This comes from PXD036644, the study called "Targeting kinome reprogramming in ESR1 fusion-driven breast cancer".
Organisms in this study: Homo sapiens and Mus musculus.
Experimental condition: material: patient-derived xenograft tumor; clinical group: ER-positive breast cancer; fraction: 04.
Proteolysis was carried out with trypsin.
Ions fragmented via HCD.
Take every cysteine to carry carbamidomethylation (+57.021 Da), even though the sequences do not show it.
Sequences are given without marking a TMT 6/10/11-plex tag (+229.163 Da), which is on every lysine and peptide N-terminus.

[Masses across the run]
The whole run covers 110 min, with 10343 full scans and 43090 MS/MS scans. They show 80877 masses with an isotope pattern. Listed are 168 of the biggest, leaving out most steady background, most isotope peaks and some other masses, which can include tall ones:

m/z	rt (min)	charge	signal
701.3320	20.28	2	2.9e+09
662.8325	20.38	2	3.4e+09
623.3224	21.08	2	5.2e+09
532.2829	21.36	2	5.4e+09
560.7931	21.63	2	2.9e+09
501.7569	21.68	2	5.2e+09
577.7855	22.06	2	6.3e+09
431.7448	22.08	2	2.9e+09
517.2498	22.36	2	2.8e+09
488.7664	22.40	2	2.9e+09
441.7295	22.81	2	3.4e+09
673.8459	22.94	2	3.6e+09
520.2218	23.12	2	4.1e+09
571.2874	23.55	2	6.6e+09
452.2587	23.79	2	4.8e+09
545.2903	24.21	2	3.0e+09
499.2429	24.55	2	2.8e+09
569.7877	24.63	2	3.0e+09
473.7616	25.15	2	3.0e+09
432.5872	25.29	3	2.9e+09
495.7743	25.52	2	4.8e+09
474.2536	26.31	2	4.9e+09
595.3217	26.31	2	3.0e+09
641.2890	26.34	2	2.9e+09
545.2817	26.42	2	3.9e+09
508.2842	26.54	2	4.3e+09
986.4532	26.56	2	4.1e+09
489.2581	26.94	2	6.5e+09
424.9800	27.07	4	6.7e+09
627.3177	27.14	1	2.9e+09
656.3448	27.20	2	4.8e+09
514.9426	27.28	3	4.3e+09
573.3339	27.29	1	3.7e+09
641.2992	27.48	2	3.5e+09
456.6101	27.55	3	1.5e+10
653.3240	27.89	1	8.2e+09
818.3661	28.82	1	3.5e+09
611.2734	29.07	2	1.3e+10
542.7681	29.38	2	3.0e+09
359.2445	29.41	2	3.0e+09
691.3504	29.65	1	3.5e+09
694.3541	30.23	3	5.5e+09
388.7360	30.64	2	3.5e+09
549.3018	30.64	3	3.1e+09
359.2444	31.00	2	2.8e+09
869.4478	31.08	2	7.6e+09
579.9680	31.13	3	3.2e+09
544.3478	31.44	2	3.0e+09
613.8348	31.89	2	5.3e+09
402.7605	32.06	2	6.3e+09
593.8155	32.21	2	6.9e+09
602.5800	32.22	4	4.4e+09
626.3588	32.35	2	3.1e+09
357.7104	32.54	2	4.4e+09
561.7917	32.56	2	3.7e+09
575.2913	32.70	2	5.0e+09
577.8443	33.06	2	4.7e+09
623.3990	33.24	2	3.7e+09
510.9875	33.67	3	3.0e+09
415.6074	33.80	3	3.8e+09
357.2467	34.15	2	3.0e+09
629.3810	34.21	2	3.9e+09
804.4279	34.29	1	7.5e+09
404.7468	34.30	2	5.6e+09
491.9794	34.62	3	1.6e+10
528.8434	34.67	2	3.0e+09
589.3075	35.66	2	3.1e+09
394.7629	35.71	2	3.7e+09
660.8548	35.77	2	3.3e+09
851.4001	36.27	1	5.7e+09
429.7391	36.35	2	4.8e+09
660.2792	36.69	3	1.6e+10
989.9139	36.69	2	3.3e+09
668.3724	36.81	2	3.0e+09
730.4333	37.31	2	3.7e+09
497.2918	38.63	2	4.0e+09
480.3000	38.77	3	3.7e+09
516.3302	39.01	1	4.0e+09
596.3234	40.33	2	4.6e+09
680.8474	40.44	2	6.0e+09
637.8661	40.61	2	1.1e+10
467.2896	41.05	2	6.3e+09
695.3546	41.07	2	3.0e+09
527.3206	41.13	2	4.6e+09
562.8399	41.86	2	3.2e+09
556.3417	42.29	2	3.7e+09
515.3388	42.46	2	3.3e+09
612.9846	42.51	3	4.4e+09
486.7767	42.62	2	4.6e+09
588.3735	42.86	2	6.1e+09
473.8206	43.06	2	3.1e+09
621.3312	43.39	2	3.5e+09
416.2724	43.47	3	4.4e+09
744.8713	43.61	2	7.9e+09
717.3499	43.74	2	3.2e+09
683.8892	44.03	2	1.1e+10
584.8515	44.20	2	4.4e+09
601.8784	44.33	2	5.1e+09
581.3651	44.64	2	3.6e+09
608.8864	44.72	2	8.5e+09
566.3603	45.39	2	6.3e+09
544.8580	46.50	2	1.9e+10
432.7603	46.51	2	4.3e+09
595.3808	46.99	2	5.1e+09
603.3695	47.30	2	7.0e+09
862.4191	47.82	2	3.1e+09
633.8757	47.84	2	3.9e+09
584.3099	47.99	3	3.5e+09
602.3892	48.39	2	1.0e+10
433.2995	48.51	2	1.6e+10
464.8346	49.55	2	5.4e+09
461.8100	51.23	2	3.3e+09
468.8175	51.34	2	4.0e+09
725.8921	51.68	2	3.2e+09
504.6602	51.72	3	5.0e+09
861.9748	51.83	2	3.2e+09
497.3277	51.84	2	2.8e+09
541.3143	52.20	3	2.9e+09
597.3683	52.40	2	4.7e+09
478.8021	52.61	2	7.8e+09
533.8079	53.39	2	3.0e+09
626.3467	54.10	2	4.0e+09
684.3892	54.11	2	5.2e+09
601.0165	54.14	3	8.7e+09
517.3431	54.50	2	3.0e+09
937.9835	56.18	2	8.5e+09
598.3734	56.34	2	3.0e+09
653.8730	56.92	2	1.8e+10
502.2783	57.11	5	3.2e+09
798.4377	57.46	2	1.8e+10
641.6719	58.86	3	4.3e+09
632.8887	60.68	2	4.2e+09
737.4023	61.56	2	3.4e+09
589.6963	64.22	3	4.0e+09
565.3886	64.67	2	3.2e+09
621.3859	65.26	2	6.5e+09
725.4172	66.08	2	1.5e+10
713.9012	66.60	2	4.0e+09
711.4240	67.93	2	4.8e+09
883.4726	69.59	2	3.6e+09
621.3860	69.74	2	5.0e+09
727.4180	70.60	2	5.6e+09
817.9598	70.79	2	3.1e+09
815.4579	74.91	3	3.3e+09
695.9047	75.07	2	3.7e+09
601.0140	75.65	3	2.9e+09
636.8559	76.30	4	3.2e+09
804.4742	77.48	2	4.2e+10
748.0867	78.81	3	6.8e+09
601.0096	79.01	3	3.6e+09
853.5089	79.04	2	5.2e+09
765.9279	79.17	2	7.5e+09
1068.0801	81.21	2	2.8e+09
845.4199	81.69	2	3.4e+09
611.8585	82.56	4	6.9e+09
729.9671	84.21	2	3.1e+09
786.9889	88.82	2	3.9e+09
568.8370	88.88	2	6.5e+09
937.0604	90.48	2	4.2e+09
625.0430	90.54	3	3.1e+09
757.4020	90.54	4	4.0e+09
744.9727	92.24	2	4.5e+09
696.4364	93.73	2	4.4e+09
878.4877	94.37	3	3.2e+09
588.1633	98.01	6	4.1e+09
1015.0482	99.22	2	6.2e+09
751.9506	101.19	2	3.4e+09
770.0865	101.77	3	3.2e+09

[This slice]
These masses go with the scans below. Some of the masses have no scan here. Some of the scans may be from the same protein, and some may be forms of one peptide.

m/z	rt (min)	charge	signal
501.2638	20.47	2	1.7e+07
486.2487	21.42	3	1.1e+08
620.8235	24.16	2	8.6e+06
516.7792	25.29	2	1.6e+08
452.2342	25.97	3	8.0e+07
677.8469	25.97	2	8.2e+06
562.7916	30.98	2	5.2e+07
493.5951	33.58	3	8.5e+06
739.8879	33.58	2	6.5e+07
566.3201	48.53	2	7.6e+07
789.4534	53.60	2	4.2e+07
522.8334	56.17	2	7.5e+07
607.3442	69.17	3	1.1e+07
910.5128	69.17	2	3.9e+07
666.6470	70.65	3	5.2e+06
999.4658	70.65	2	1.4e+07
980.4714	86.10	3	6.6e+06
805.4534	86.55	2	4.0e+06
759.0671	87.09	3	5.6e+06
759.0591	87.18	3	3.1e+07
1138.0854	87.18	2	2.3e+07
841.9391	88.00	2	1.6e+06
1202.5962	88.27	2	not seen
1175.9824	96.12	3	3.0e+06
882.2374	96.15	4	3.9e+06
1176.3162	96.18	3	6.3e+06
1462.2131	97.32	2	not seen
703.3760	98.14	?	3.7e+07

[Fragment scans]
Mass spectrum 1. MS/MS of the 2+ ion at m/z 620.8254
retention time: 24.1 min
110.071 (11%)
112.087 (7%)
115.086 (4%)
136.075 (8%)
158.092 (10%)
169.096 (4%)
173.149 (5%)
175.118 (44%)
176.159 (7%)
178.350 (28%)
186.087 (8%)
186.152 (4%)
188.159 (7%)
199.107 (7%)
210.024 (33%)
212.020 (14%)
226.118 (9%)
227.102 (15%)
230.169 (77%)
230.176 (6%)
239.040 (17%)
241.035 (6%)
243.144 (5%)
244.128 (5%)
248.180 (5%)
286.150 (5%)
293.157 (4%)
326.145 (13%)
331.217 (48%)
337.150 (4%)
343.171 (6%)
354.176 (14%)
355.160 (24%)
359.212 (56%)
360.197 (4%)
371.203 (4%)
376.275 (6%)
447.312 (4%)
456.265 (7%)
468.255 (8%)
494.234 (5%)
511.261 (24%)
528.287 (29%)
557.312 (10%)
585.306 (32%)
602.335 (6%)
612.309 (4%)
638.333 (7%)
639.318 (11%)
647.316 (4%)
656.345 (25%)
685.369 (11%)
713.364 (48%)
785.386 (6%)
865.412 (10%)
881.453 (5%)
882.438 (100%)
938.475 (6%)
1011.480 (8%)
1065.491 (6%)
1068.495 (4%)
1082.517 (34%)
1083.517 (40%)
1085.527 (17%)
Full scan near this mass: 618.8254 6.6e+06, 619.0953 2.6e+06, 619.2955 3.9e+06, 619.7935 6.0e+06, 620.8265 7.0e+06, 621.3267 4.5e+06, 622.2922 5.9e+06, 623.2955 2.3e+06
Peak identities:
y1: 175.118
y3: 360.197
y5: 528.287
y6: 656.345
y7: 785.386
y8: 882.438
b1: 359.212
b2: 456.265
b3: 585.306
b4: 713.364
b6: 881.453
b7: 938.475
y1-NH3: 158.092
y2-NH3: 286.150
y3-NH3: 343.171
y5-NH3: 511.261
y6-NH3: 639.318
y8-NH3: 865.412
a1: 331.217
a3: 557.312
a4: 685.369
precursor-NH3++: 612.309
int PA: 169.096
int GQ: 186.087
int PE-CO: 199.107
int QP: 226.118
int PE: 227.102
int PEQ-H2O: 337.150
int QPAG: 354.176
int PEQ: 355.160
immonium R-NH3: 112.087
intact tag: 230.169
Sequence: EPEQPAGQR
Confidence: 99%
Runners-up: n/a

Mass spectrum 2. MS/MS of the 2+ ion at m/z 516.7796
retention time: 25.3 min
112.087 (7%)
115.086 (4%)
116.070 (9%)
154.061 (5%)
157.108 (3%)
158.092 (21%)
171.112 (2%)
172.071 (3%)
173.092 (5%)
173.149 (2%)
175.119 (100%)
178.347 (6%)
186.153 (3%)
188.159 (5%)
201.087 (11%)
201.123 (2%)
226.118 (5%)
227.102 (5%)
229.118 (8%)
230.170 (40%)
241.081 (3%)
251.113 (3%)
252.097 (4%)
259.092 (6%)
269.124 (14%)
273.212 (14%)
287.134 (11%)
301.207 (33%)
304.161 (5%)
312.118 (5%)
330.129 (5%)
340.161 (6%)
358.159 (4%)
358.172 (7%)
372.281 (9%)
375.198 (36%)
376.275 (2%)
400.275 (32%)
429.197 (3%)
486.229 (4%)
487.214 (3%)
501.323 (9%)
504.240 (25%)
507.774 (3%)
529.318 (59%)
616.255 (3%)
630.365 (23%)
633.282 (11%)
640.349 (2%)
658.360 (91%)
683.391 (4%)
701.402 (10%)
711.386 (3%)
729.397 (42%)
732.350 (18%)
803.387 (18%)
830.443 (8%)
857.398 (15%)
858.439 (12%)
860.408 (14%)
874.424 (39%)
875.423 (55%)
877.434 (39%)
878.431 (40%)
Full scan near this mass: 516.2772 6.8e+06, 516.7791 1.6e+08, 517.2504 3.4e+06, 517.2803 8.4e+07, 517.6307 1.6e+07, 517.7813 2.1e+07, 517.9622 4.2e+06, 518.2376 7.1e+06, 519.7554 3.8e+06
Peak identities:
y1: 175.119
y2: 304.161
y3: 375.198
y4: 504.240
y5: 633.282
y6: 732.350
b1: 301.207
b2: 400.275
b3: 529.318
b4: 658.360
b5: 729.397
b6: 858.439
y1-H2O: 157.108
y1-NH3: 158.092
y2-NH3: 287.134
y3-NH3: 358.172
y4-H2O: 486.229
y4-NH3: 487.214
y5-NH3: 616.255
b4-H2O: 640.349
b5-H2O: 711.386
a1: 273.212
a2: 372.281
a3: 501.323
a4: 630.365
a5: 701.402
a6: 830.443
precursor-H2O++: 507.774
int EA-CO: 173.092
int EA: 201.087
int VE-CO: 201.123
int VE: 229.118
int EE-H2O: 241.081
int EE: 259.092
int EEA-H2O: 312.118
int EEA: 330.129
int VEE: 358.159
int VEEA: 429.197
immonium R-NH3: 112.087
intact tag: 230.170
Sequence: AVEEAER
Confidence: 99%
Runners-up: n/a

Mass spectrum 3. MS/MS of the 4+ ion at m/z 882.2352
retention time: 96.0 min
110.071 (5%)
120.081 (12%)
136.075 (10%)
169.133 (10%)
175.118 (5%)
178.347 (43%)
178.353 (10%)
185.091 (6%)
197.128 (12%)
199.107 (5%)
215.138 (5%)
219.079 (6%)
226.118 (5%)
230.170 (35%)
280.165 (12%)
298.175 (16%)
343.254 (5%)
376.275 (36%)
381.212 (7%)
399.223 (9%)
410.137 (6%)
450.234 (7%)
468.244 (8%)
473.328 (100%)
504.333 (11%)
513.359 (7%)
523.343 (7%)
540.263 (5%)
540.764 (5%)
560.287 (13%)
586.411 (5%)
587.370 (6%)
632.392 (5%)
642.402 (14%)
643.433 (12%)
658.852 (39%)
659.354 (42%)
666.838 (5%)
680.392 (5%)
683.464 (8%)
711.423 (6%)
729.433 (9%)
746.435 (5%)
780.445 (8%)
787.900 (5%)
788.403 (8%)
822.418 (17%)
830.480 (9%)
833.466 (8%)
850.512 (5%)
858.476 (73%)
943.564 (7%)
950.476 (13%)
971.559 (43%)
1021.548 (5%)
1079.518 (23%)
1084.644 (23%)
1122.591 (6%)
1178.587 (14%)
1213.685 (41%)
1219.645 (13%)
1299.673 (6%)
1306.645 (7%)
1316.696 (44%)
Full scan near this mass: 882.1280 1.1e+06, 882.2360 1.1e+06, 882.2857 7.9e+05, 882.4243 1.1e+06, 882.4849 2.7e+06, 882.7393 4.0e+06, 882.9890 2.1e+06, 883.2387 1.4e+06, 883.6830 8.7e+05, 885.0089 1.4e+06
Peak identities:
y1: 376.275
y2: 504.333
y3: 632.392
y4: 746.435
y5: 833.466
y7: 1021.548
y8: 1122.591
y9: 1219.645
y10: 1316.696
y10++: 658.852
b1: 343.254
b3: 513.359
b4: 642.402
b5: 729.433
b6: 858.476
b7: 971.559
b8: 1084.644
b9: 1213.685
y10-NH3: 1299.673
b5-H2O: 711.423
a6: 830.480
a7: 943.564
int PV-CO: 169.133
int PS: 185.091
int PV: 197.128
int TP: 199.107
int IT: 215.138
int PSI-H2O: 280.165
int PSI: 298.175
int PSIT: 399.223
intact tag: 230.170
y10++ isotope: 659.354
Sequence: LGLESEILEPSITPVTSTIPPTSTSNQQK
Confidence: 99%
Runners-up: n/a

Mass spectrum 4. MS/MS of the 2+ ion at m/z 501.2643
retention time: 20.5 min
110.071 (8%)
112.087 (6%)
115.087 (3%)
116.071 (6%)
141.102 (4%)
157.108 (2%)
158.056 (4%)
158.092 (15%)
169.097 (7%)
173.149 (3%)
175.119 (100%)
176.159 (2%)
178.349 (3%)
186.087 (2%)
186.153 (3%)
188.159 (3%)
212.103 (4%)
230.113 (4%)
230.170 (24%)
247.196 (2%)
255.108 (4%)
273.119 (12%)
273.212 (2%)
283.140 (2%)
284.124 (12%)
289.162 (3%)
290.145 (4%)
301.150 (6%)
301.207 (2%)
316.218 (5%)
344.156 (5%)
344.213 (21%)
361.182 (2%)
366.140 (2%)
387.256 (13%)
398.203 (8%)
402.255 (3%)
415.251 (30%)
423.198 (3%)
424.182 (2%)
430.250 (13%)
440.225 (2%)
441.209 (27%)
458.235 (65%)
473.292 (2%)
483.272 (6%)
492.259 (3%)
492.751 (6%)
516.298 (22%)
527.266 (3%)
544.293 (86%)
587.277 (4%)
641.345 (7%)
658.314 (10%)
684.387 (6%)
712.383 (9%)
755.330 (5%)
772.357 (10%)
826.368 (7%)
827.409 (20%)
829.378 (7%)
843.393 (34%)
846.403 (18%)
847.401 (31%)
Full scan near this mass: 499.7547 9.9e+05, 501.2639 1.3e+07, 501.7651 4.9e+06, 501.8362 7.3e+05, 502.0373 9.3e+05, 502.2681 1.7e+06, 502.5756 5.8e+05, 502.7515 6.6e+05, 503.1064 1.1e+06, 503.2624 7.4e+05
Peak identities:
y1: 175.119
y2: 290.145
y3: 361.182
y4: 458.235
y5: 587.277
y6: 658.314
b1: 344.213
b2: 415.251
b3: 544.293
b4: 641.345
b5: 712.383
b6: 827.409
y1-H2O: 157.108
y1-NH3: 158.092
y2-NH3: 273.119
y3-NH3: 344.156
y4-H2O: 440.225
y4-NH3: 441.209
b3-NH3: 527.266
a1: 316.218
a2: 387.256
a3: 516.298
a5: 684.387
precursor-H2O++: 492.259
precursor-NH3++: 492.751
int PA-CO: 141.102
int PA: 169.097
int PAD: 284.124
immonium R-NH3: 112.087
intact tag: 230.170
Sequence: NAEPADR
Confidence: 99%
Runners-up: n/a

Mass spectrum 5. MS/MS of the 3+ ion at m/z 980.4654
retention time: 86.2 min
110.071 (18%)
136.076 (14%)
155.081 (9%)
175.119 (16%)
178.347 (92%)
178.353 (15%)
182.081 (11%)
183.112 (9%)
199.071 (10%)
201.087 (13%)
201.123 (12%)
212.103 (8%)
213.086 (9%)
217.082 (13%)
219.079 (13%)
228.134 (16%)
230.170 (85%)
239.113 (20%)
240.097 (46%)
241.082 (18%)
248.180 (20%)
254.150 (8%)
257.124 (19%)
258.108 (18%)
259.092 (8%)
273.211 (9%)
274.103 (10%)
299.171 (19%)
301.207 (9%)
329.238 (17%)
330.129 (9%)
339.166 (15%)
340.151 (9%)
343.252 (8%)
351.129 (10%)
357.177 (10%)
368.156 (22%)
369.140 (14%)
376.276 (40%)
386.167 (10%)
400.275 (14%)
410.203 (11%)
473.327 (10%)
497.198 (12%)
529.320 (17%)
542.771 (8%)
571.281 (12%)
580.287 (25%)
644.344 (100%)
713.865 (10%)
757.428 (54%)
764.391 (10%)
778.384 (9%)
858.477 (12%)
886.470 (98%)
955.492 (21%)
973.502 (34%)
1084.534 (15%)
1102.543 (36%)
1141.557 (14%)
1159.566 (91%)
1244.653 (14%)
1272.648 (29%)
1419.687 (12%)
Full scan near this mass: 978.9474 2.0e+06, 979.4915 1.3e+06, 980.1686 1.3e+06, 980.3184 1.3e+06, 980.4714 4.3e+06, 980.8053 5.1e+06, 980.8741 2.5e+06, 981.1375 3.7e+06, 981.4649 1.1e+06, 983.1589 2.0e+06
Peak identities:
y1: 182.081
b1: 329.238
b2: 400.275
b3: 529.320
b4: 644.344
b5: 757.428
b6: 886.470
b7: 973.502
b8: 1102.543
b9: 1159.566
b10: 1272.648
b11: 1419.687
b7-H2O: 955.492
b8-H2O: 1084.534
b9-H2O: 1141.557
a6: 858.477
a10: 1244.653
int ES-H2O: 199.071
int AE: 201.087
int ES: 217.082
int M[Oxidation]A: 219.079
int VQ: 228.134
int QE-H2O: 240.097
int EE-H2O: 241.082
int QQ: 257.124
int QE: 258.108
int EE: 259.092
int SEG: 274.103
int VQA: 299.171
int AEE: 330.129
int EVQ-H2O: 339.166
int EVQ: 357.177
int QQE-H2O: 368.156
int QQE: 386.167
immonium Y: 136.076
intact tag: 230.170
Sequence: VAEDLESEGLM[Oxidation]AEEVQAVQQQEVY
Confidence: 99%
Runners-up: n/a

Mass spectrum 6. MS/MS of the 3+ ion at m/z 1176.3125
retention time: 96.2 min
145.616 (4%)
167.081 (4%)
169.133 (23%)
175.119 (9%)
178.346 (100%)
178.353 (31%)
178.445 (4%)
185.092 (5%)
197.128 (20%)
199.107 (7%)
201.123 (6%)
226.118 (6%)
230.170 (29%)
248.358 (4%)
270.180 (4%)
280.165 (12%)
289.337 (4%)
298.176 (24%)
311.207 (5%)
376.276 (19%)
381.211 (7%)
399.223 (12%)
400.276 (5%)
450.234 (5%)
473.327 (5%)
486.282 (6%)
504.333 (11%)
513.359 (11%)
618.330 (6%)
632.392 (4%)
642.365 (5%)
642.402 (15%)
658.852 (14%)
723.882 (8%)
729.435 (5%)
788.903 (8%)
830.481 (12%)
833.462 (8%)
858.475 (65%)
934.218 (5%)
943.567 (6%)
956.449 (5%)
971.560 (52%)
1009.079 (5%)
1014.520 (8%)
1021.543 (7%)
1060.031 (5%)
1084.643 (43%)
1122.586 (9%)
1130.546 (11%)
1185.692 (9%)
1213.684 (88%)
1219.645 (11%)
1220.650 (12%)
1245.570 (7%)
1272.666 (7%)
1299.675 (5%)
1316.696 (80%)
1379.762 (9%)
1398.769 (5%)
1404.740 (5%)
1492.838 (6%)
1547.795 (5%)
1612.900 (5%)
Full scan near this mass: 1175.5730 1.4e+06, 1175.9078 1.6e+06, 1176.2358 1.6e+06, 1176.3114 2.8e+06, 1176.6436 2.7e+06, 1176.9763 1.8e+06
Peak identities:
y1: 376.276
y2: 504.333
y3: 632.392
y5: 833.462
y7: 1021.543
y8: 1122.586
y9: 1219.645
y10: 1316.696
y10++: 658.852
b2: 400.276
b3: 513.359
b4: 642.402
b5: 729.435
b6: 858.475
b7: 971.560
b8: 1084.643
b9: 1213.684
y10-NH3: 1299.675
b11-H2O: 1379.762
b12-H2O: 1492.838
a6: 830.481
a7: 943.567
a9: 1185.692
int PS-H2O: 167.081
int PV-CO: 169.133
int PS: 185.092
int PV: 197.128
int TP: 199.107
int SI: 201.123
int PSI-H2O: 280.165
int PSI: 298.176
int PSIT: 399.223
intact tag: 230.170
y9 isotope: 1220.650
Sequence: LGLESEILEPSITPVTSTIPPTSTSNQQK selected as M+1
Confidence: 99%
Runners-up: n/a

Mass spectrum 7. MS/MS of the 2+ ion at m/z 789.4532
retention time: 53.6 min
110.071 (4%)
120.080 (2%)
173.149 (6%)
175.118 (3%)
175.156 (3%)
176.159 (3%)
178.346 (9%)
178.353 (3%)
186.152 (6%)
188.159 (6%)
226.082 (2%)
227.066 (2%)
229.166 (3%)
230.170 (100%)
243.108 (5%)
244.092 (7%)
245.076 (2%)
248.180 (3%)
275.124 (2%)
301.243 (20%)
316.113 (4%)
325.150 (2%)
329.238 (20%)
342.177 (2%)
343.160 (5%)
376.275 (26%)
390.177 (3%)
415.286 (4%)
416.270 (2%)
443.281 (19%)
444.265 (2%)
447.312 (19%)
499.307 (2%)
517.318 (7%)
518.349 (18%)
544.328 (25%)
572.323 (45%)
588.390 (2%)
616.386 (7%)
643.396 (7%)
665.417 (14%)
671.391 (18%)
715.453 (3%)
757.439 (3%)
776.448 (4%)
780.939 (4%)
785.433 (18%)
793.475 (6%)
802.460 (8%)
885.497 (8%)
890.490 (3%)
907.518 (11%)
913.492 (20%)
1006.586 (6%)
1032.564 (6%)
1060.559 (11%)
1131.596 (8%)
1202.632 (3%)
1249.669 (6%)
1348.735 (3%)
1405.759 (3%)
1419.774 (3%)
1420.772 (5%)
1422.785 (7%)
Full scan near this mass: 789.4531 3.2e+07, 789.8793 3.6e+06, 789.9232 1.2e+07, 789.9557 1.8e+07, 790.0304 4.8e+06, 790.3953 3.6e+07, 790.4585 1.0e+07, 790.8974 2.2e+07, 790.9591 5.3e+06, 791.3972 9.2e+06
Peak identities:
y1: 376.275
y2: 447.312
y3: 518.349
y4: 665.417
y5: 793.475
y6: 907.518
y7: 1006.586
y9: 1249.669
b1: 329.238
b2: 443.281
b3: 572.323
b4: 671.391
b5: 785.433
b6: 913.492
b7: 1060.559
b8: 1131.596
b9: 1202.632
y5-NH3: 776.448
y6-NH3: 890.490
a1: 301.243
a2: 415.286
a3: 544.328
a4: 643.396
a5: 757.439
a6: 885.497
a7: 1032.564
precursor-NH3++: 780.939
int NE-H2O: 226.082
int NQ: 243.108
int NE: 244.092
int NEV-H2O: 325.150
int VNQ: 342.177
int NEV: 343.160
int NQF: 390.177
immonium F: 120.080
intact tag: 230.170
Sequence: VNEVNQFAAK
Confidence: 99%
Runners-up: n/a

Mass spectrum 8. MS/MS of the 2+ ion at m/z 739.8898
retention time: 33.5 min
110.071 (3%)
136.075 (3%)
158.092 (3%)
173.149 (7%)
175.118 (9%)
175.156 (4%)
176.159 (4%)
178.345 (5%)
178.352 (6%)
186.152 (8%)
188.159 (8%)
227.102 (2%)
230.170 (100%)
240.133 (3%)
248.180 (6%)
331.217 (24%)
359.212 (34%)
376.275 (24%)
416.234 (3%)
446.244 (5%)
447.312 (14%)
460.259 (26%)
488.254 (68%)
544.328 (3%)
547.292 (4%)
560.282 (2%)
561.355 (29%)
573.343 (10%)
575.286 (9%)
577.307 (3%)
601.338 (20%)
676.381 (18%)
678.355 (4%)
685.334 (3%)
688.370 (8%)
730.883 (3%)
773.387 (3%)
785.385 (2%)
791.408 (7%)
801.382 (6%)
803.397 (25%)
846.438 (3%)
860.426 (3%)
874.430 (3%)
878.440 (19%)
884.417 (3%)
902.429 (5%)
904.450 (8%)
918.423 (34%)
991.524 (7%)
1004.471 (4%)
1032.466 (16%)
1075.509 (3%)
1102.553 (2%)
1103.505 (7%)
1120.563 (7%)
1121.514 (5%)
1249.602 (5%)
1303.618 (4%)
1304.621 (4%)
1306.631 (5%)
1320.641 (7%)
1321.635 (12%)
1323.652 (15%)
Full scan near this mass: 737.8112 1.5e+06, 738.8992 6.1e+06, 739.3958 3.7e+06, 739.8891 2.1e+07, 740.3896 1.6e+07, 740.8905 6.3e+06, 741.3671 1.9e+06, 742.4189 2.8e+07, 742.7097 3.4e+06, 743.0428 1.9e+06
Peak identities:
y1: 376.275
y2: 447.312
y3: 561.355
y4: 676.381
y5: 791.408
y6: 878.440
y7: 991.524
y8: 1120.563
b1: 359.212
b2: 488.254
b3: 601.338
b4: 688.370
b5: 803.397
b6: 918.423
b7: 1032.466
b8: 1103.505
y3-NH3: 544.328
y6-H2O: 860.426
y8-H2O: 1102.553
b5-H2O: 785.385
a1: 331.217
a2: 460.259
a3: 573.343
a7: 1004.471
a8: 1075.509
precursor-H2O++: 730.883
intact tag: 230.170
Sequence: EEISDDNAK
Confidence: 99%
Runners-up: n/a

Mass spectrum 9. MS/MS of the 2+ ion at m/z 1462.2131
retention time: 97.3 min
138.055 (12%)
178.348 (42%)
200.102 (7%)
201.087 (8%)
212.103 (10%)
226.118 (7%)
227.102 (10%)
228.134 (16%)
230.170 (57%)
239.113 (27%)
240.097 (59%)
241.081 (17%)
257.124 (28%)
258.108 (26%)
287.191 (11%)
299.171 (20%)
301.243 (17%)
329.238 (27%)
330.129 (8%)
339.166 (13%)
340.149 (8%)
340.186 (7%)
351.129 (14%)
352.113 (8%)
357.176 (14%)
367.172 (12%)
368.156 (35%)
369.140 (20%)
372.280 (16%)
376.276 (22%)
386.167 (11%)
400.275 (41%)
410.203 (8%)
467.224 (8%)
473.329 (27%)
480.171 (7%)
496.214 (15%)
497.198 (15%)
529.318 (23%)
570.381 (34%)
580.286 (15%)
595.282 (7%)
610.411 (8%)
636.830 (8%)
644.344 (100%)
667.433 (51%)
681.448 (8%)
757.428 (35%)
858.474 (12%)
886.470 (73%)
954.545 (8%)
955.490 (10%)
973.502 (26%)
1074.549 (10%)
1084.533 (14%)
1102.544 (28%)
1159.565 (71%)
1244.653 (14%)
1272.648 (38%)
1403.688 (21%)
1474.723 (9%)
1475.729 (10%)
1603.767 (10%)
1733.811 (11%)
Compared with scan 5, this peptide measures about 15.96 Da lighter. The peaks in common include scan 5's b3, b4, b5, b6, b7, b8, b9 and b10.
Peak identities:
b1: 329.238
b2: 400.275
b3: 529.318
b4: 644.344
b5: 757.428
b6: 886.470
b7: 973.502
b8: 1102.544
b9: 1159.565
b10: 1272.648
b11: 1403.688
b12: 1474.723
b13: 1603.767
b7-H2O: 955.490
b8-H2O: 1084.533
a1: 301.243
a2: 372.280
a6: 858.474
a8: 1074.549
a10: 1244.653
int QA: 200.102
int AE: 201.087
int VQ: 228.134
int QE-H2O: 240.097
int QQ: 257.124
int QE: 258.108
int VQA: 299.171
int AEE: 330.129
int EVQ-H2O: 339.166
int EVQ: 357.176
int QQE-H2O: 368.156
int QQE: 386.167
intact tag: 230.170
b12 isotope: 1475.729
Sequence: VAEDLESEGLMAEEVQAVQQQEVY
Confidence: 90%
Runners-up: n/a

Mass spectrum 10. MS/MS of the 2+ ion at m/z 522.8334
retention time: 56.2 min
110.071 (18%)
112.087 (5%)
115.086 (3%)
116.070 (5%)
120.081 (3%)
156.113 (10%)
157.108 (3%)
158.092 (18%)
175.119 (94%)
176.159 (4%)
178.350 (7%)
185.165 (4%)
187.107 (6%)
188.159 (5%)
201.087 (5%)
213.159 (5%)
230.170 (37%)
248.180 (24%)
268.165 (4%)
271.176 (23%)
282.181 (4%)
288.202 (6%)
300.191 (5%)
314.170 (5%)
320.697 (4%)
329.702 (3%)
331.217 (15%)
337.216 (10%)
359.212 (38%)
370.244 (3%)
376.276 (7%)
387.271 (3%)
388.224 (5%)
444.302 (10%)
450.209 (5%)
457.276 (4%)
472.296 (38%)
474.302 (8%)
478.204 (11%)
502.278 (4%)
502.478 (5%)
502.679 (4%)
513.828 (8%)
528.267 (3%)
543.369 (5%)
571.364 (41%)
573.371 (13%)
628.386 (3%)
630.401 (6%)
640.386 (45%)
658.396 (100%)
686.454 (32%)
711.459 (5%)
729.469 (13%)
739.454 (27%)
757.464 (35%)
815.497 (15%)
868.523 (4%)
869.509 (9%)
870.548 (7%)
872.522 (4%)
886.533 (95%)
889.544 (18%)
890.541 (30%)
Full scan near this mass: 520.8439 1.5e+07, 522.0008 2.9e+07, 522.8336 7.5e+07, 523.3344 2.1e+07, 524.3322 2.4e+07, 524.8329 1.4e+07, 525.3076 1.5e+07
Peak identities:
y1: 175.119
y2: 288.202
y3: 387.271
y4: 474.302
y6: 686.454
b1: 359.212
b3: 571.364
b4: 658.396
b5: 757.464
b6: 870.548
y1-H2O: 157.108
y1-NH3: 158.092
y2-NH3: 271.176
y3-NH3: 370.244
y4-NH3: 457.276
b4-H2O: 640.386
b5-H2O: 739.454
a1: 331.217
a3: 543.369
a4: 630.401
a5: 729.469
precursor-H2O++: 513.828
int VL-CO: 185.165
int SV: 187.107
int VL: 213.159
int VLS-H2O: 282.181
int VLS: 300.191
immonium R-NH3: 112.087
intact tag: 230.170
Sequence: EVLSVIR
Confidence: 75%
Runners-up: EIVSVLR 10%; EVISVLR 10%

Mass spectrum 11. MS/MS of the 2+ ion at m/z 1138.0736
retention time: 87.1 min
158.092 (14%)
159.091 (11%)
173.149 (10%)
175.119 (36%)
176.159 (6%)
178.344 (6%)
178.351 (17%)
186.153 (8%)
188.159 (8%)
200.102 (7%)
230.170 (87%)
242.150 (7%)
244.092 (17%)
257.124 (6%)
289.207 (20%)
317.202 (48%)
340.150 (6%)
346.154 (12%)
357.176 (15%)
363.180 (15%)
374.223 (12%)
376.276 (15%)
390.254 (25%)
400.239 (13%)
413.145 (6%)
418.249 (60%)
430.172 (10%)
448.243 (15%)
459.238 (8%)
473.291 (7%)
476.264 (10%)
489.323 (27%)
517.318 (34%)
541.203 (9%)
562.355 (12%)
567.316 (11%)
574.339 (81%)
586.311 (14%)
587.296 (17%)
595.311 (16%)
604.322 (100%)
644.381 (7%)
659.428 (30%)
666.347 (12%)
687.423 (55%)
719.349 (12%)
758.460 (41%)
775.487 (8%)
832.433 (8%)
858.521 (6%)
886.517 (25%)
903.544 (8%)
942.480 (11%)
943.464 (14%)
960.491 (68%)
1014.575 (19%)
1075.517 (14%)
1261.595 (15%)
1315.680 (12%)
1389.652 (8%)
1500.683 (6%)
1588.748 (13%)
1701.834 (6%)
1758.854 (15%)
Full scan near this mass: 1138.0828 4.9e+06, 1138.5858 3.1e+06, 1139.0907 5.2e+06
Peak identities:
y1: 175.119
y3: 363.180
y4: 476.264
y5: 604.322
y6: 719.349
y7: 832.433
y8: 960.491
y9: 1075.517
y10: 1261.595
y11: 1389.652
y13: 1588.748
y14: 1701.834
y15: 1758.854
b1: 317.202
b2: 418.249
b3: 517.318
b4: 574.339
b5: 687.423
b6: 758.460
b7: 886.517
b8: 1014.575
b10: 1315.680
y1-NH3: 158.092
y3-NH3: 346.154
y4-NH3: 459.238
y5-NH3: 587.296
y8-H2O: 942.480
y8-NH3: 943.464
y12-NH3: 1500.683
b2-H2O: 400.239
a1: 289.207
a2: 390.254
a3: 489.323
a5: 659.428
a7: 858.521
int AQ: 200.102
int QL: 242.150
int DQ: 244.092
int QQ: 257.124
int DQL: 357.176
int QWD: 430.172
immonium W: 159.091
intact tag: 230.170
Sequence: STVGLAQQWDQLDQLGMR
Confidence: 90%
Runners-up: n/a

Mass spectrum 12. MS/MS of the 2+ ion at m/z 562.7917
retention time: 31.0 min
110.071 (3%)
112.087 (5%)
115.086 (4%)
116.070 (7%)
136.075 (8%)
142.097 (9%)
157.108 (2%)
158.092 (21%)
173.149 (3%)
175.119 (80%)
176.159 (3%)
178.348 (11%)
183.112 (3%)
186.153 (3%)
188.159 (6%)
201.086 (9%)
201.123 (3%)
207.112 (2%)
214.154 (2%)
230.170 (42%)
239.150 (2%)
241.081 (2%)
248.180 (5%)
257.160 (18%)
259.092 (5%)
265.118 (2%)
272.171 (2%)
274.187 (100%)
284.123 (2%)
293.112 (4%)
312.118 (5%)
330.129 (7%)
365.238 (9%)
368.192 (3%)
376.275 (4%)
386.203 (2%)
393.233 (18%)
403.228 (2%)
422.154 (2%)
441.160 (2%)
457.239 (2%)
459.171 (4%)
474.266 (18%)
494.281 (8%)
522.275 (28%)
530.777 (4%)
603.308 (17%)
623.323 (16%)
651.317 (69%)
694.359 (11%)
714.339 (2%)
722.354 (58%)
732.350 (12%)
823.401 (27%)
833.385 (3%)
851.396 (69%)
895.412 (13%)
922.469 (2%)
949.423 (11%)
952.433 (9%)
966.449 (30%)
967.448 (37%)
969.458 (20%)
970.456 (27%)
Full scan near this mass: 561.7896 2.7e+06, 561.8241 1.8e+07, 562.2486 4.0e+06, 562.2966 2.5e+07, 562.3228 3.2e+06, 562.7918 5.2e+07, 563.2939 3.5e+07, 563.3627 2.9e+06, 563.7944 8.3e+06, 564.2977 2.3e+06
Peak identities:
y1: 175.119
y2: 274.187
y3: 403.228
y4: 474.266
y5: 603.308
y6: 732.350
b1: 393.233
b2: 522.275
b3: 651.317
b4: 722.354
b5: 851.396
y1-H2O: 157.108
y1-NH3: 158.092
y2-NH3: 257.160
y3-NH3: 386.203
y4-NH3: 457.239
y6-H2O: 714.339
b5-H2O: 833.385
a1: 365.238
a2: 494.281
a3: 623.323
a4: 694.359
a5: 823.401
int EA: 201.086
int EE-H2O: 241.081
int EE: 259.092
int EEA-H2O: 312.118
int EEA: 330.129
int EEAE: 459.171
immonium R-NH3: 112.087
immonium Y: 136.075
intact tag: 230.170
Sequence: YEEAEVR
Confidence: 99%
Runners-up: n/a

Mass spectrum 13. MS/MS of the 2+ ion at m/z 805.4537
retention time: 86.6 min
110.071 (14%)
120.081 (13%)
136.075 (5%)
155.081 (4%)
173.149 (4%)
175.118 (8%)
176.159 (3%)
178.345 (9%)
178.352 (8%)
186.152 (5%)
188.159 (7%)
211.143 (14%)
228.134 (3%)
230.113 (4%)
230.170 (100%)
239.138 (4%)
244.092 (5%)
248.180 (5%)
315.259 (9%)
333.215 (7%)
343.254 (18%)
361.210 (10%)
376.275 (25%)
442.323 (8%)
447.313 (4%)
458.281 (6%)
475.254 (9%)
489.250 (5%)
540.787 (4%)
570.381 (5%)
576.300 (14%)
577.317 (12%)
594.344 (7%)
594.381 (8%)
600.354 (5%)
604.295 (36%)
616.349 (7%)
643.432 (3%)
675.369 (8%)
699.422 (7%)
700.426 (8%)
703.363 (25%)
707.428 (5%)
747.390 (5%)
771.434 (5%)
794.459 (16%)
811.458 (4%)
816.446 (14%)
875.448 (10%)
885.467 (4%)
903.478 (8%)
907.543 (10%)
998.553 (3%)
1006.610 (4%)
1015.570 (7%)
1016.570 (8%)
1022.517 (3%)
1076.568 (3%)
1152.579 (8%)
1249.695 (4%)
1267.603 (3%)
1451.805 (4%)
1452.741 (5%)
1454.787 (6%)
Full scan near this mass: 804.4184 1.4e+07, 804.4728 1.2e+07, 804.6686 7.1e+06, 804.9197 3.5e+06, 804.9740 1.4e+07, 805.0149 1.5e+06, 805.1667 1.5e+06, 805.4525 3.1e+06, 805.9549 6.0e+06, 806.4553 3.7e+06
Peak identities:
y1: 376.275
y2: 594.344
y3: 707.428
y4: 794.459
y5: 907.543
y6: 1006.610
y8: 1249.695
b1: 361.210
b2: 475.254
b3: 604.295
b4: 703.363
b5: 816.446
b6: 903.478
b7: 1016.570
y2-NH3: 577.317
y8-H2O++: 616.349
b6-H2O: 885.467
b7-H2O: 998.553
a1: 333.215
a3: 576.300
a4: 675.369
intact tag: 230.170
Sequence: MNEVISLW[Dioxidation]K
Confidence: 90%
Runners-up: n/a

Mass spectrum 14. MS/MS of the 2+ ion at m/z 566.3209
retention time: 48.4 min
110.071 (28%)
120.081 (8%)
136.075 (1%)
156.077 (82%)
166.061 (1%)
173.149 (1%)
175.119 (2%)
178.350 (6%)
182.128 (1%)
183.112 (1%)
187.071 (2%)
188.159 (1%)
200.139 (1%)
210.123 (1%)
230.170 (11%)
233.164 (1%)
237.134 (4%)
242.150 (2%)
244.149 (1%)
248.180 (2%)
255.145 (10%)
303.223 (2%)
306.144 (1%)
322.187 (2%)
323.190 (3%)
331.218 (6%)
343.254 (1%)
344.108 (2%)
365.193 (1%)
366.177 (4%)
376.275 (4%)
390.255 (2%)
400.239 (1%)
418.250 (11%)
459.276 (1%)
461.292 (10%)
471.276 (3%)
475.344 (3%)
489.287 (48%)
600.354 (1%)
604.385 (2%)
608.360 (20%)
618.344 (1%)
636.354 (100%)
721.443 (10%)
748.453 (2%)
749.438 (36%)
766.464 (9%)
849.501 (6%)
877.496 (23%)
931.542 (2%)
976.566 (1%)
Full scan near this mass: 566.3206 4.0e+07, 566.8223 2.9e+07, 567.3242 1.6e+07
Peak identities:
y1: 156.077
y2: 255.145
b1: 331.218
b2: 418.250
b3: 489.287
b4: 636.354
b5: 749.438
b6: 877.496
b7: 976.566
y2-H2O: 237.134
y3-H2O: 365.193
y3-NH3: 366.177
b2-H2O: 400.239
b3-H2O: 471.276
b4-H2O: 618.344
a1: 303.223
a2: 390.255
a3: 461.292
a4: 608.360
a5: 721.443
a6: 849.501
int IQ: 242.150
int SAF: 306.144
immonium H: 110.071
immonium F: 120.081
intact tag: 230.170
Sequence: TSAFIQVH
Confidence: 99%
Runners-up: n/a

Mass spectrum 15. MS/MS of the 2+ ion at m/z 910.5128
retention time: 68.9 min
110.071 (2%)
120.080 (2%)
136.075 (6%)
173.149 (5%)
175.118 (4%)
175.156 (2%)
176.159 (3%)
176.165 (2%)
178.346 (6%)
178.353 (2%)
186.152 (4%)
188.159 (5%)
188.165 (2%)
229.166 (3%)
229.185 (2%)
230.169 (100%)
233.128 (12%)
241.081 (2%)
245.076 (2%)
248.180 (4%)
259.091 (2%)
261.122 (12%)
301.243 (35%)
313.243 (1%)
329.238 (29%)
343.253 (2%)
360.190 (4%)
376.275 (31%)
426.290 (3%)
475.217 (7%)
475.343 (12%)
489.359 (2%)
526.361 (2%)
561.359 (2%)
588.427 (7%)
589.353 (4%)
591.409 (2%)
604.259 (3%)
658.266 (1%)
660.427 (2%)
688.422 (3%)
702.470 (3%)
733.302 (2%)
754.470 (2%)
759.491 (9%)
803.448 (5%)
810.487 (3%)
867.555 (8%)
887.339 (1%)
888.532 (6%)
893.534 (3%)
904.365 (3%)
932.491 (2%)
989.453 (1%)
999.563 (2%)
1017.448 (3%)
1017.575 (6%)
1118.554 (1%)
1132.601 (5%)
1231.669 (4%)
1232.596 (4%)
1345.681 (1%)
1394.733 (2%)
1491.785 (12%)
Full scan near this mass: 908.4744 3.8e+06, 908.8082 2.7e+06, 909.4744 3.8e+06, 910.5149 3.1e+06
Peak identities:
y1: 376.275
y2: 475.343
y3: 588.427
y4: 702.470
y5: 759.491
y6: 888.532
y7: 1017.575
y8: 1132.601
y9: 1231.669
y10: 1394.733
y11: 1491.785
b1: 329.238
b2: 426.290
b3: 589.353
b4: 688.422
b5: 803.448
b6: 932.491
b8: 1118.554
b9: 1232.596
b10: 1345.681
y7-H2O: 999.563
a1: 301.243
a3: 561.359
a4: 660.427
int PY-CO: 233.128
int EE-H2O: 241.081
int DE: 245.076
int EE: 259.091
int PY: 261.122
int PYV: 360.190
int PYVD: 475.217
int PYVDE: 604.259
int PYVDEE: 733.302
immonium Y: 136.075
intact tag: 230.169
Sequence: VPYVDEEGNLVK
Confidence: 99%
Runners-up: n/a

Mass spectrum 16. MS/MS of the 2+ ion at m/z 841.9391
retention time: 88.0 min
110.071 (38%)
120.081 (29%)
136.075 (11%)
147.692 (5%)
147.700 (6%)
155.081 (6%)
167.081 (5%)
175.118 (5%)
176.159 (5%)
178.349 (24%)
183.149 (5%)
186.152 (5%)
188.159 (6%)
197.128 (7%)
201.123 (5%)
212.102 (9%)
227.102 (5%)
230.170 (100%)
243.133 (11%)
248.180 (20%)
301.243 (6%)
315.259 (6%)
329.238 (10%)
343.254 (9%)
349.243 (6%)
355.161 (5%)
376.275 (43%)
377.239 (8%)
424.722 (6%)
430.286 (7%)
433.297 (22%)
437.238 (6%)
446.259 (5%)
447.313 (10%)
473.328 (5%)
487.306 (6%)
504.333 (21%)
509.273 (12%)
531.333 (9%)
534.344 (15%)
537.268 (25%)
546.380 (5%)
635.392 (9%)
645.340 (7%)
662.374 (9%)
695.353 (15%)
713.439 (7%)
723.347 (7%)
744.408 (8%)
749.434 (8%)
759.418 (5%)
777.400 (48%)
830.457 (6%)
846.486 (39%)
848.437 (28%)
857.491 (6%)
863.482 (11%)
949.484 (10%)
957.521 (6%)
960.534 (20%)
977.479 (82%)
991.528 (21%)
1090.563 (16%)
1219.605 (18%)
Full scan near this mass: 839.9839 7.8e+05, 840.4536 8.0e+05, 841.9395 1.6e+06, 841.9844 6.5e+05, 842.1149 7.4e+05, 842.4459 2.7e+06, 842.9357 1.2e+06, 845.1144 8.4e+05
Peak identities:
y1: 376.275
y2: 504.333
y5: 863.482
y6: 960.534
b1: 377.239
b2: 537.268
b3: 723.347
y2-NH3: 487.306
a1: 349.243
a2: 509.273
a3: 695.353
immonium F: 120.081
intact tag: 230.170
Sequence: FCWPPFDQK
Confidence: 98%
Runners-up: n/a

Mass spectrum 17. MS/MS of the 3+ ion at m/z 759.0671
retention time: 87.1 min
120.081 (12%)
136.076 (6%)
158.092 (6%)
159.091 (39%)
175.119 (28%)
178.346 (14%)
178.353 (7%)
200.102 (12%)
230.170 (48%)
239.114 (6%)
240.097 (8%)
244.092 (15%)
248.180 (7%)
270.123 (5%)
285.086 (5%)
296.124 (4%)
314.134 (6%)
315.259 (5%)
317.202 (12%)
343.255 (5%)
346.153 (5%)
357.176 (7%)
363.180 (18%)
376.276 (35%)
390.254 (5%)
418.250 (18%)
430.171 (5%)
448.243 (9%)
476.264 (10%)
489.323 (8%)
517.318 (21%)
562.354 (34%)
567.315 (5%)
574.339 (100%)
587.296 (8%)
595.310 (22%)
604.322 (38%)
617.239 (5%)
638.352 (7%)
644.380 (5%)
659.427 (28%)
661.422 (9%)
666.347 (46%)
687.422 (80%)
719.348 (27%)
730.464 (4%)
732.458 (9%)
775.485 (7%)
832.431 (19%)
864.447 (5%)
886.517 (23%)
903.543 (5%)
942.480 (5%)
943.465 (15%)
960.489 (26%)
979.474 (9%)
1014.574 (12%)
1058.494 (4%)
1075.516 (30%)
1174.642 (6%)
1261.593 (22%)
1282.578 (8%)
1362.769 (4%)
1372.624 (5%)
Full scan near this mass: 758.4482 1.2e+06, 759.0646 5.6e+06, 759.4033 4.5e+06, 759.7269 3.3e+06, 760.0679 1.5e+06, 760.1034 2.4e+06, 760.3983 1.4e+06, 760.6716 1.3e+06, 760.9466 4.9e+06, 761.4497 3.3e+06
Same neutral mass as scan 11, in a different charge state and at about the same time. The peaks in common include that scan's y3, y4, y5, y6, y7, y8, y9 and y10.
Peak identities:
y1: 175.119
y3: 363.180
y4: 476.264
y5: 604.322
y6: 719.348
y7: 832.431
y8: 960.489
y9: 1075.516
y10: 1261.593
b1: 317.202
b2: 418.250
b3: 517.318
b4: 574.339
b5: 687.422
b7: 886.517
b8: 1014.574
y1-NH3: 158.092
y3-NH3: 346.153
y5-NH3: 587.296
y8-H2O: 942.480
y8-NH3: 943.465
y9-NH3: 1058.494
y11-NH3: 1372.624
a2: 390.254
a3: 489.323
a5: 659.427
int AQ: 200.102
int DQ: 244.092
int DQL: 357.176
int QWD: 430.171
immonium W: 159.091
intact tag: 230.170
Sequence: STVGLAQQWDQLDQLGMR
Confidence: 90%
Runners-up: n/a

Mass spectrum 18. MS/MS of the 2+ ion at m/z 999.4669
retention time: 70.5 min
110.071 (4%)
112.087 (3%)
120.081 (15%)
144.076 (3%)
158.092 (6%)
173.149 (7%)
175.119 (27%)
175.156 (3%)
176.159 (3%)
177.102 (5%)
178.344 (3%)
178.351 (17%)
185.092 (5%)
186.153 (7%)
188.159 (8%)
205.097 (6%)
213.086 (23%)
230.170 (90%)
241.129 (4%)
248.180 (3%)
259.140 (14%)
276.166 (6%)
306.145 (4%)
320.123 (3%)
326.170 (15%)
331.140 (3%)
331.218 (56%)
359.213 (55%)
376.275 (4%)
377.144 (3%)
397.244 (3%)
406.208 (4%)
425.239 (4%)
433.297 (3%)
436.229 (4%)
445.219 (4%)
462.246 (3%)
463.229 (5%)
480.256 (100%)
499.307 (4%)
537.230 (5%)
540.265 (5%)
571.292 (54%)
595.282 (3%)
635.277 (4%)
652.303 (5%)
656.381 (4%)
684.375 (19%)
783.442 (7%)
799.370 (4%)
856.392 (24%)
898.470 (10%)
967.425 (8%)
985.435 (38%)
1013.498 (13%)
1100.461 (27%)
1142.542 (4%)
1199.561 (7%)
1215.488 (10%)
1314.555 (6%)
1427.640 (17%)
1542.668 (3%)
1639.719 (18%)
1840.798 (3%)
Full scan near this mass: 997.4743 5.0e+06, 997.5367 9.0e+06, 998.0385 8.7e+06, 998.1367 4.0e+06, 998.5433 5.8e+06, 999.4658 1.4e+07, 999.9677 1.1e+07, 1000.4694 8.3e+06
Peak identities:
y1: 175.119
y2: 276.166
y4: 480.256
y5: 595.282
y6: 652.303
y7: 799.370
y8: 856.392
y9: 985.435
y10: 1100.461
y11: 1215.488
y12: 1314.555
y13: 1427.640
y14: 1542.668
y15: 1639.719
b1: 359.213
b3: 571.292
b4: 684.375
b5: 783.442
b6: 898.470
b7: 1013.498
b8: 1142.542
b9: 1199.561
y1-NH3: 158.092
y2-NH3: 259.140
y3-NH3: 406.208
y4-H2O: 462.246
y4-NH3: 463.229
y6-NH3: 635.277
y9-H2O: 967.425
a1: 331.218
a4: 656.381
int GF-CO: 177.102
int PD-CO: 185.092
int GF: 205.097
int PD: 213.086
int GFT: 306.145
int FGD: 320.123
int PDL: 326.170
int GFGD: 377.144
int PDLV: 425.239
int PDLVD: 540.265
immonium R-NH3: 112.087
immonium F: 120.081
intact tag: 230.170
Sequence: EPDLVDDEGFGDGFTR
Confidence: 99%
Runners-up: n/a

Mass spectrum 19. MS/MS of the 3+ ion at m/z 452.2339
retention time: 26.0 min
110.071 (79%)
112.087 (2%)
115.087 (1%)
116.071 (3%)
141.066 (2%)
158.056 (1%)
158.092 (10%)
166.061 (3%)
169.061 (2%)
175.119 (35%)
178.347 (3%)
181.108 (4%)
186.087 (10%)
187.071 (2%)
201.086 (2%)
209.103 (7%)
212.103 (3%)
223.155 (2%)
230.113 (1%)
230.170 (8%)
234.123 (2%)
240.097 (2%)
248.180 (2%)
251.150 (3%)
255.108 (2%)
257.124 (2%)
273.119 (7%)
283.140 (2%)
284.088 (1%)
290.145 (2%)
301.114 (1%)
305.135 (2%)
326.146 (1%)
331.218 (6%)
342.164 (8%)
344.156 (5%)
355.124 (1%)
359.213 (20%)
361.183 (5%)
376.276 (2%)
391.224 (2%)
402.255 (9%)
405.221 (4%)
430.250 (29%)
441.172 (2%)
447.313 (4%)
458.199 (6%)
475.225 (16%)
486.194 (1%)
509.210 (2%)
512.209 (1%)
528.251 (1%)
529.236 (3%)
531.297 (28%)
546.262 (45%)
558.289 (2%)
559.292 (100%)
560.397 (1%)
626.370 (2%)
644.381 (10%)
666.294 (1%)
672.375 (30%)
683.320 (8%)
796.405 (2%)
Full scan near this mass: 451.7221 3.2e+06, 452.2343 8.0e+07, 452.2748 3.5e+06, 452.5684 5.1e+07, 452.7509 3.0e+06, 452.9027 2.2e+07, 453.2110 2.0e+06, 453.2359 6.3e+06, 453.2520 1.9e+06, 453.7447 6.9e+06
Peak identities:
y1: 175.119
y2: 290.145
y3: 361.183
y4: 475.225
y5: 546.262
y6: 683.320
y6++: 342.164
y7: 796.405
b1: 359.213
b2: 430.250
b3: 559.292
b4: 672.375
b5++: 405.221
y1-NH3: 158.092
y2-NH3: 273.119
y3-NH3: 344.156
y4-NH3: 458.199
y5-H2O: 528.251
y5-NH3: 529.236
y6-NH3: 666.294
a1: 331.218
a2: 402.255
a3: 531.297
a4: 644.381
int HA-CO: 181.108
int AN: 186.087
int AD: 187.071
int AE: 201.086
int HA: 209.103
int LH-CO: 223.155
int LH: 251.150
int ANA: 257.124
int NAD: 301.114
immonium H: 110.071
immonium R-NH3: 112.087
intact tag: 230.170
Sequence: EAELHANADR
Confidence: 99%
Runners-up: n/a

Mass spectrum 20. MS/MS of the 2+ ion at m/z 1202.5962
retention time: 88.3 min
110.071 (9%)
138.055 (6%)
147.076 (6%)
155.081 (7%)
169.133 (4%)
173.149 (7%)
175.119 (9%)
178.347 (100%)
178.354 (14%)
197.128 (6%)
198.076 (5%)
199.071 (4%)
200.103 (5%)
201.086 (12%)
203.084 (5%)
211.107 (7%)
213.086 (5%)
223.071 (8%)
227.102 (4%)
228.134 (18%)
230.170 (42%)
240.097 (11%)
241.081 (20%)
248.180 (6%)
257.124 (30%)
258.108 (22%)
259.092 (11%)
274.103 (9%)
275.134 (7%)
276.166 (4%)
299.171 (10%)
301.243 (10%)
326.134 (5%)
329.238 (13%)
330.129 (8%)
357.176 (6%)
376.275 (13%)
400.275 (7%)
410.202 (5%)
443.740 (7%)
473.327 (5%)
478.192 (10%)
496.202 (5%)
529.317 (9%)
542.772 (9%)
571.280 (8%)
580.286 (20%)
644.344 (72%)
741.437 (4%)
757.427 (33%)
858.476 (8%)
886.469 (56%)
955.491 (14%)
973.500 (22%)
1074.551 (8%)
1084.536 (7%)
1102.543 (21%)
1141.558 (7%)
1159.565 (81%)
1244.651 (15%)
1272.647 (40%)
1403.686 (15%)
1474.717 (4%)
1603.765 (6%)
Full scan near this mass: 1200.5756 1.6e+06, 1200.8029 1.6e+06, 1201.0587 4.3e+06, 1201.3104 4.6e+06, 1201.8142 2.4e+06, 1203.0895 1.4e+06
Compared with scan 9, this peptide measures about 519.23 Da lighter. Shared peaks include scan 9's b6, b7, b8, b9, b10, b11, b12 and b13.
Peak identities:
y1: 147.076
y2: 275.134
b1: 329.238
b2: 400.275
b3: 529.317
b4: 644.344
b5: 757.427
b6: 886.469
b7: 973.500
b8: 1102.543
b9: 1159.565
b10: 1272.647
b11: 1403.686
b12: 1474.717
b13: 1603.765
y2-H2O: 257.124
y2-NH3: 258.108
y3-NH3: 357.176
b7-H2O: 955.491
b8-H2O: 1084.536
b9-H2O: 1141.558
a1: 301.243
a6: 858.476
a8: 1074.551
a10: 1244.651
int QA: 200.103
int AE: 201.086
int MA: 203.084
int VQ: 228.134
int EE-H2O: 241.081
int EE: 259.092
int SEG: 274.103
int VQA: 299.171
int AEE: 330.129
intact tag: 230.170
Sequence: VAEDLESEGLMAEEVQAVQQ
Confidence: 90%
Runners-up: n/a

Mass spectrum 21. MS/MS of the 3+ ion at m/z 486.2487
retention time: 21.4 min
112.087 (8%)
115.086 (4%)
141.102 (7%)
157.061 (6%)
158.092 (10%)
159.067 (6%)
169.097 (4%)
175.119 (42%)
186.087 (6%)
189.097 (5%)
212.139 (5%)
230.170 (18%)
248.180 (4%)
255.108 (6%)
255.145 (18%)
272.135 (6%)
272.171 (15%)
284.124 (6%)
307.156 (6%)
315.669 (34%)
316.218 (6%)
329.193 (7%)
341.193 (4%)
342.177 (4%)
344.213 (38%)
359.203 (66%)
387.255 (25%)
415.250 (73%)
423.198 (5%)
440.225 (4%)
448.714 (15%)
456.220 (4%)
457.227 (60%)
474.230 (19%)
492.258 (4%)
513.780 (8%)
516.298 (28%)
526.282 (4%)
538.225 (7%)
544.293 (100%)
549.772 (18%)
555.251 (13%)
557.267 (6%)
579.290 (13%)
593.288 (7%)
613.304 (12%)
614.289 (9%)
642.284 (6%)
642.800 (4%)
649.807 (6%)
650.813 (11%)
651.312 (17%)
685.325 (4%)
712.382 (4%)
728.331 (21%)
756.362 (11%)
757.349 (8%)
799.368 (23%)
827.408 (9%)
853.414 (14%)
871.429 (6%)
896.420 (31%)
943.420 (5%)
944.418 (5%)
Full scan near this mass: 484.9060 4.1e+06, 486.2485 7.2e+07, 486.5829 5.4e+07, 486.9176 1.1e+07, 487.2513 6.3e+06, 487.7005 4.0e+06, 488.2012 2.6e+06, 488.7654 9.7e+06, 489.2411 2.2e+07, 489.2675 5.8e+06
Relative to scan 4, this peptide measures about 455.21 Da heavier. Shared peaks include that scan's b1, b2, b3, b5, b6 and y1.
Peak identities:
y1: 175.119
y2: 272.171
y3: 359.203
y4: 474.230
y5++: 315.669
y8++: 457.227
y10++: 557.267
b1: 344.213
b2: 415.250
b3: 544.293
b5: 712.382
b6: 827.408
b7++: 492.258
b8++: 549.772
b9++: 593.288
y1-NH3: 158.092
y2-NH3: 255.145
y3-H2O: 341.193
y3-NH3: 342.177
y4-H2O: 456.220
y5-NH3: 613.304
y5-NH3++: 307.156
y6-NH3: 728.331
y7-NH3: 799.368
y8-NH3: 896.420
y8-NH3++: 448.714
b3-H2O: 526.282
a1: 316.218
a2: 387.255
a3: 516.298
int PA-CO: 141.102
int PA: 169.097
int DR: 272.135
int PAD: 284.124
int PADR: 440.225
int PADRD: 555.251
int PADRDS: 642.284
immonium R-NH3: 112.087
intact tag: 230.170
Sequence: NAEPADRDSPR
Confidence: 99%
Runners-up: n/a

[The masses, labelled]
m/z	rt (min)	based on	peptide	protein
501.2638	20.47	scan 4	NAEPADR	UAP1L1
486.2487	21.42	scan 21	NAEPADRDSPR	UAP1L1
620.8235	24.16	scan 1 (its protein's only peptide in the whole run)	EPEQPAGQR	Vav3 (rests on one peptide)
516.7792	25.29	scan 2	AVEEAER	USP8
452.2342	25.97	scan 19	EAELHANADR	SPTAN1
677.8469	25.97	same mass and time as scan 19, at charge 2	EAELHANADR	SPTAN1
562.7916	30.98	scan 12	YEEAEVR	USP8
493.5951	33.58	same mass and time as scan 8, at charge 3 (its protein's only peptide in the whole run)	EEISDDNAK	DVL3 (rests on one peptide)
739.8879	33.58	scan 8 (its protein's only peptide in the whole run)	EEISDDNAK	DVL3 (rests on one peptide)
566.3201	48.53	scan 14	TSAFIQVH	UBP1
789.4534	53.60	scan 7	VNEVNQFAAK	SPTAN1
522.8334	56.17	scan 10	EVLSVIR (I or L uncertain)	DPYSL2 (or a close relative)
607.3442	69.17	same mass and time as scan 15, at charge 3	VPYVDEEGNLVK	UAP1L1
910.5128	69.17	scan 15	VPYVDEEGNLVK	UAP1L1
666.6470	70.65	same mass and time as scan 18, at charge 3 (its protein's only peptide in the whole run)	EPDLVDDEGFGDGFTR	OGFOD2 (rests on one peptide)
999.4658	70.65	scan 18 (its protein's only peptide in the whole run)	EPDLVDDEGFGDGFTR	OGFOD2 (rests on one peptide)
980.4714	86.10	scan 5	VAEDLESEGLM[Oxidation]AEEVQAVQQQEVY	SPTAN1
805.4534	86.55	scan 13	MNEVISLW[Dioxidation]K	SPTAN1
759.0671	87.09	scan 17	STVGLAQQWDQLDQLGMR	SPTAN1
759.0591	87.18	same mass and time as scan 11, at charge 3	STVGLAQQWDQLDQLGMR	SPTAN1
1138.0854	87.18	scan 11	STVGLAQQWDQLDQLGMR	SPTAN1
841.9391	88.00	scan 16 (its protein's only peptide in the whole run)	FCWPPFDQK	HAUS6 (rests on one peptide)
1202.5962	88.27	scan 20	VAEDLESEGLMAEEVQAVQQ	SPTAN1
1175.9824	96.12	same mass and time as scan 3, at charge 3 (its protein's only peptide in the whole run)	LGLESEILEPSITPVTSTIPPTSTSNQQK	WBP4 (rests on one peptide)
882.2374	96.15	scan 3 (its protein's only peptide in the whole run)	LGLESEILEPSITPVTSTIPPTSTSNQQK	WBP4 (rests on one peptide)
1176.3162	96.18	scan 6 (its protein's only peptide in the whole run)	LGLESEILEPSITPVTSTIPPTSTSNQQK selected as M+1	WBP4 (rests on one peptide)
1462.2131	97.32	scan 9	VAEDLESEGLMAEEVQAVQQQEVY	SPTAN1
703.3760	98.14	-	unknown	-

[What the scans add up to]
- Scans 2 and 12: 2 peptides of Ubiquitin carboxyl-terminal hydrolase 8 (USP8, P40818, Homo sapiens). These scans cover residues 98-104 and 113-119 of its 1118 residues.
- Scans 4, 15 and 21: 3 peptides of UDP-N-acetylhexosamine pyrophosphorylase-like protein 1 (UAP1L1, Q3KQV9, Homo sapiens). These scans cover residues 361-372 and 411-421 of its 507 residues.
- Scans 5, 7, 9, 11, 13, 17, 19 and 20: 6 peptides of Spectrin alpha chain, non-erythrocytic 1 (SPTAN1, Q13813, Homo sapiens). These scans cover residues 205-214, 653-661, 1153-1176, 1596-1605 and 2286-2303 of its 2472 residues.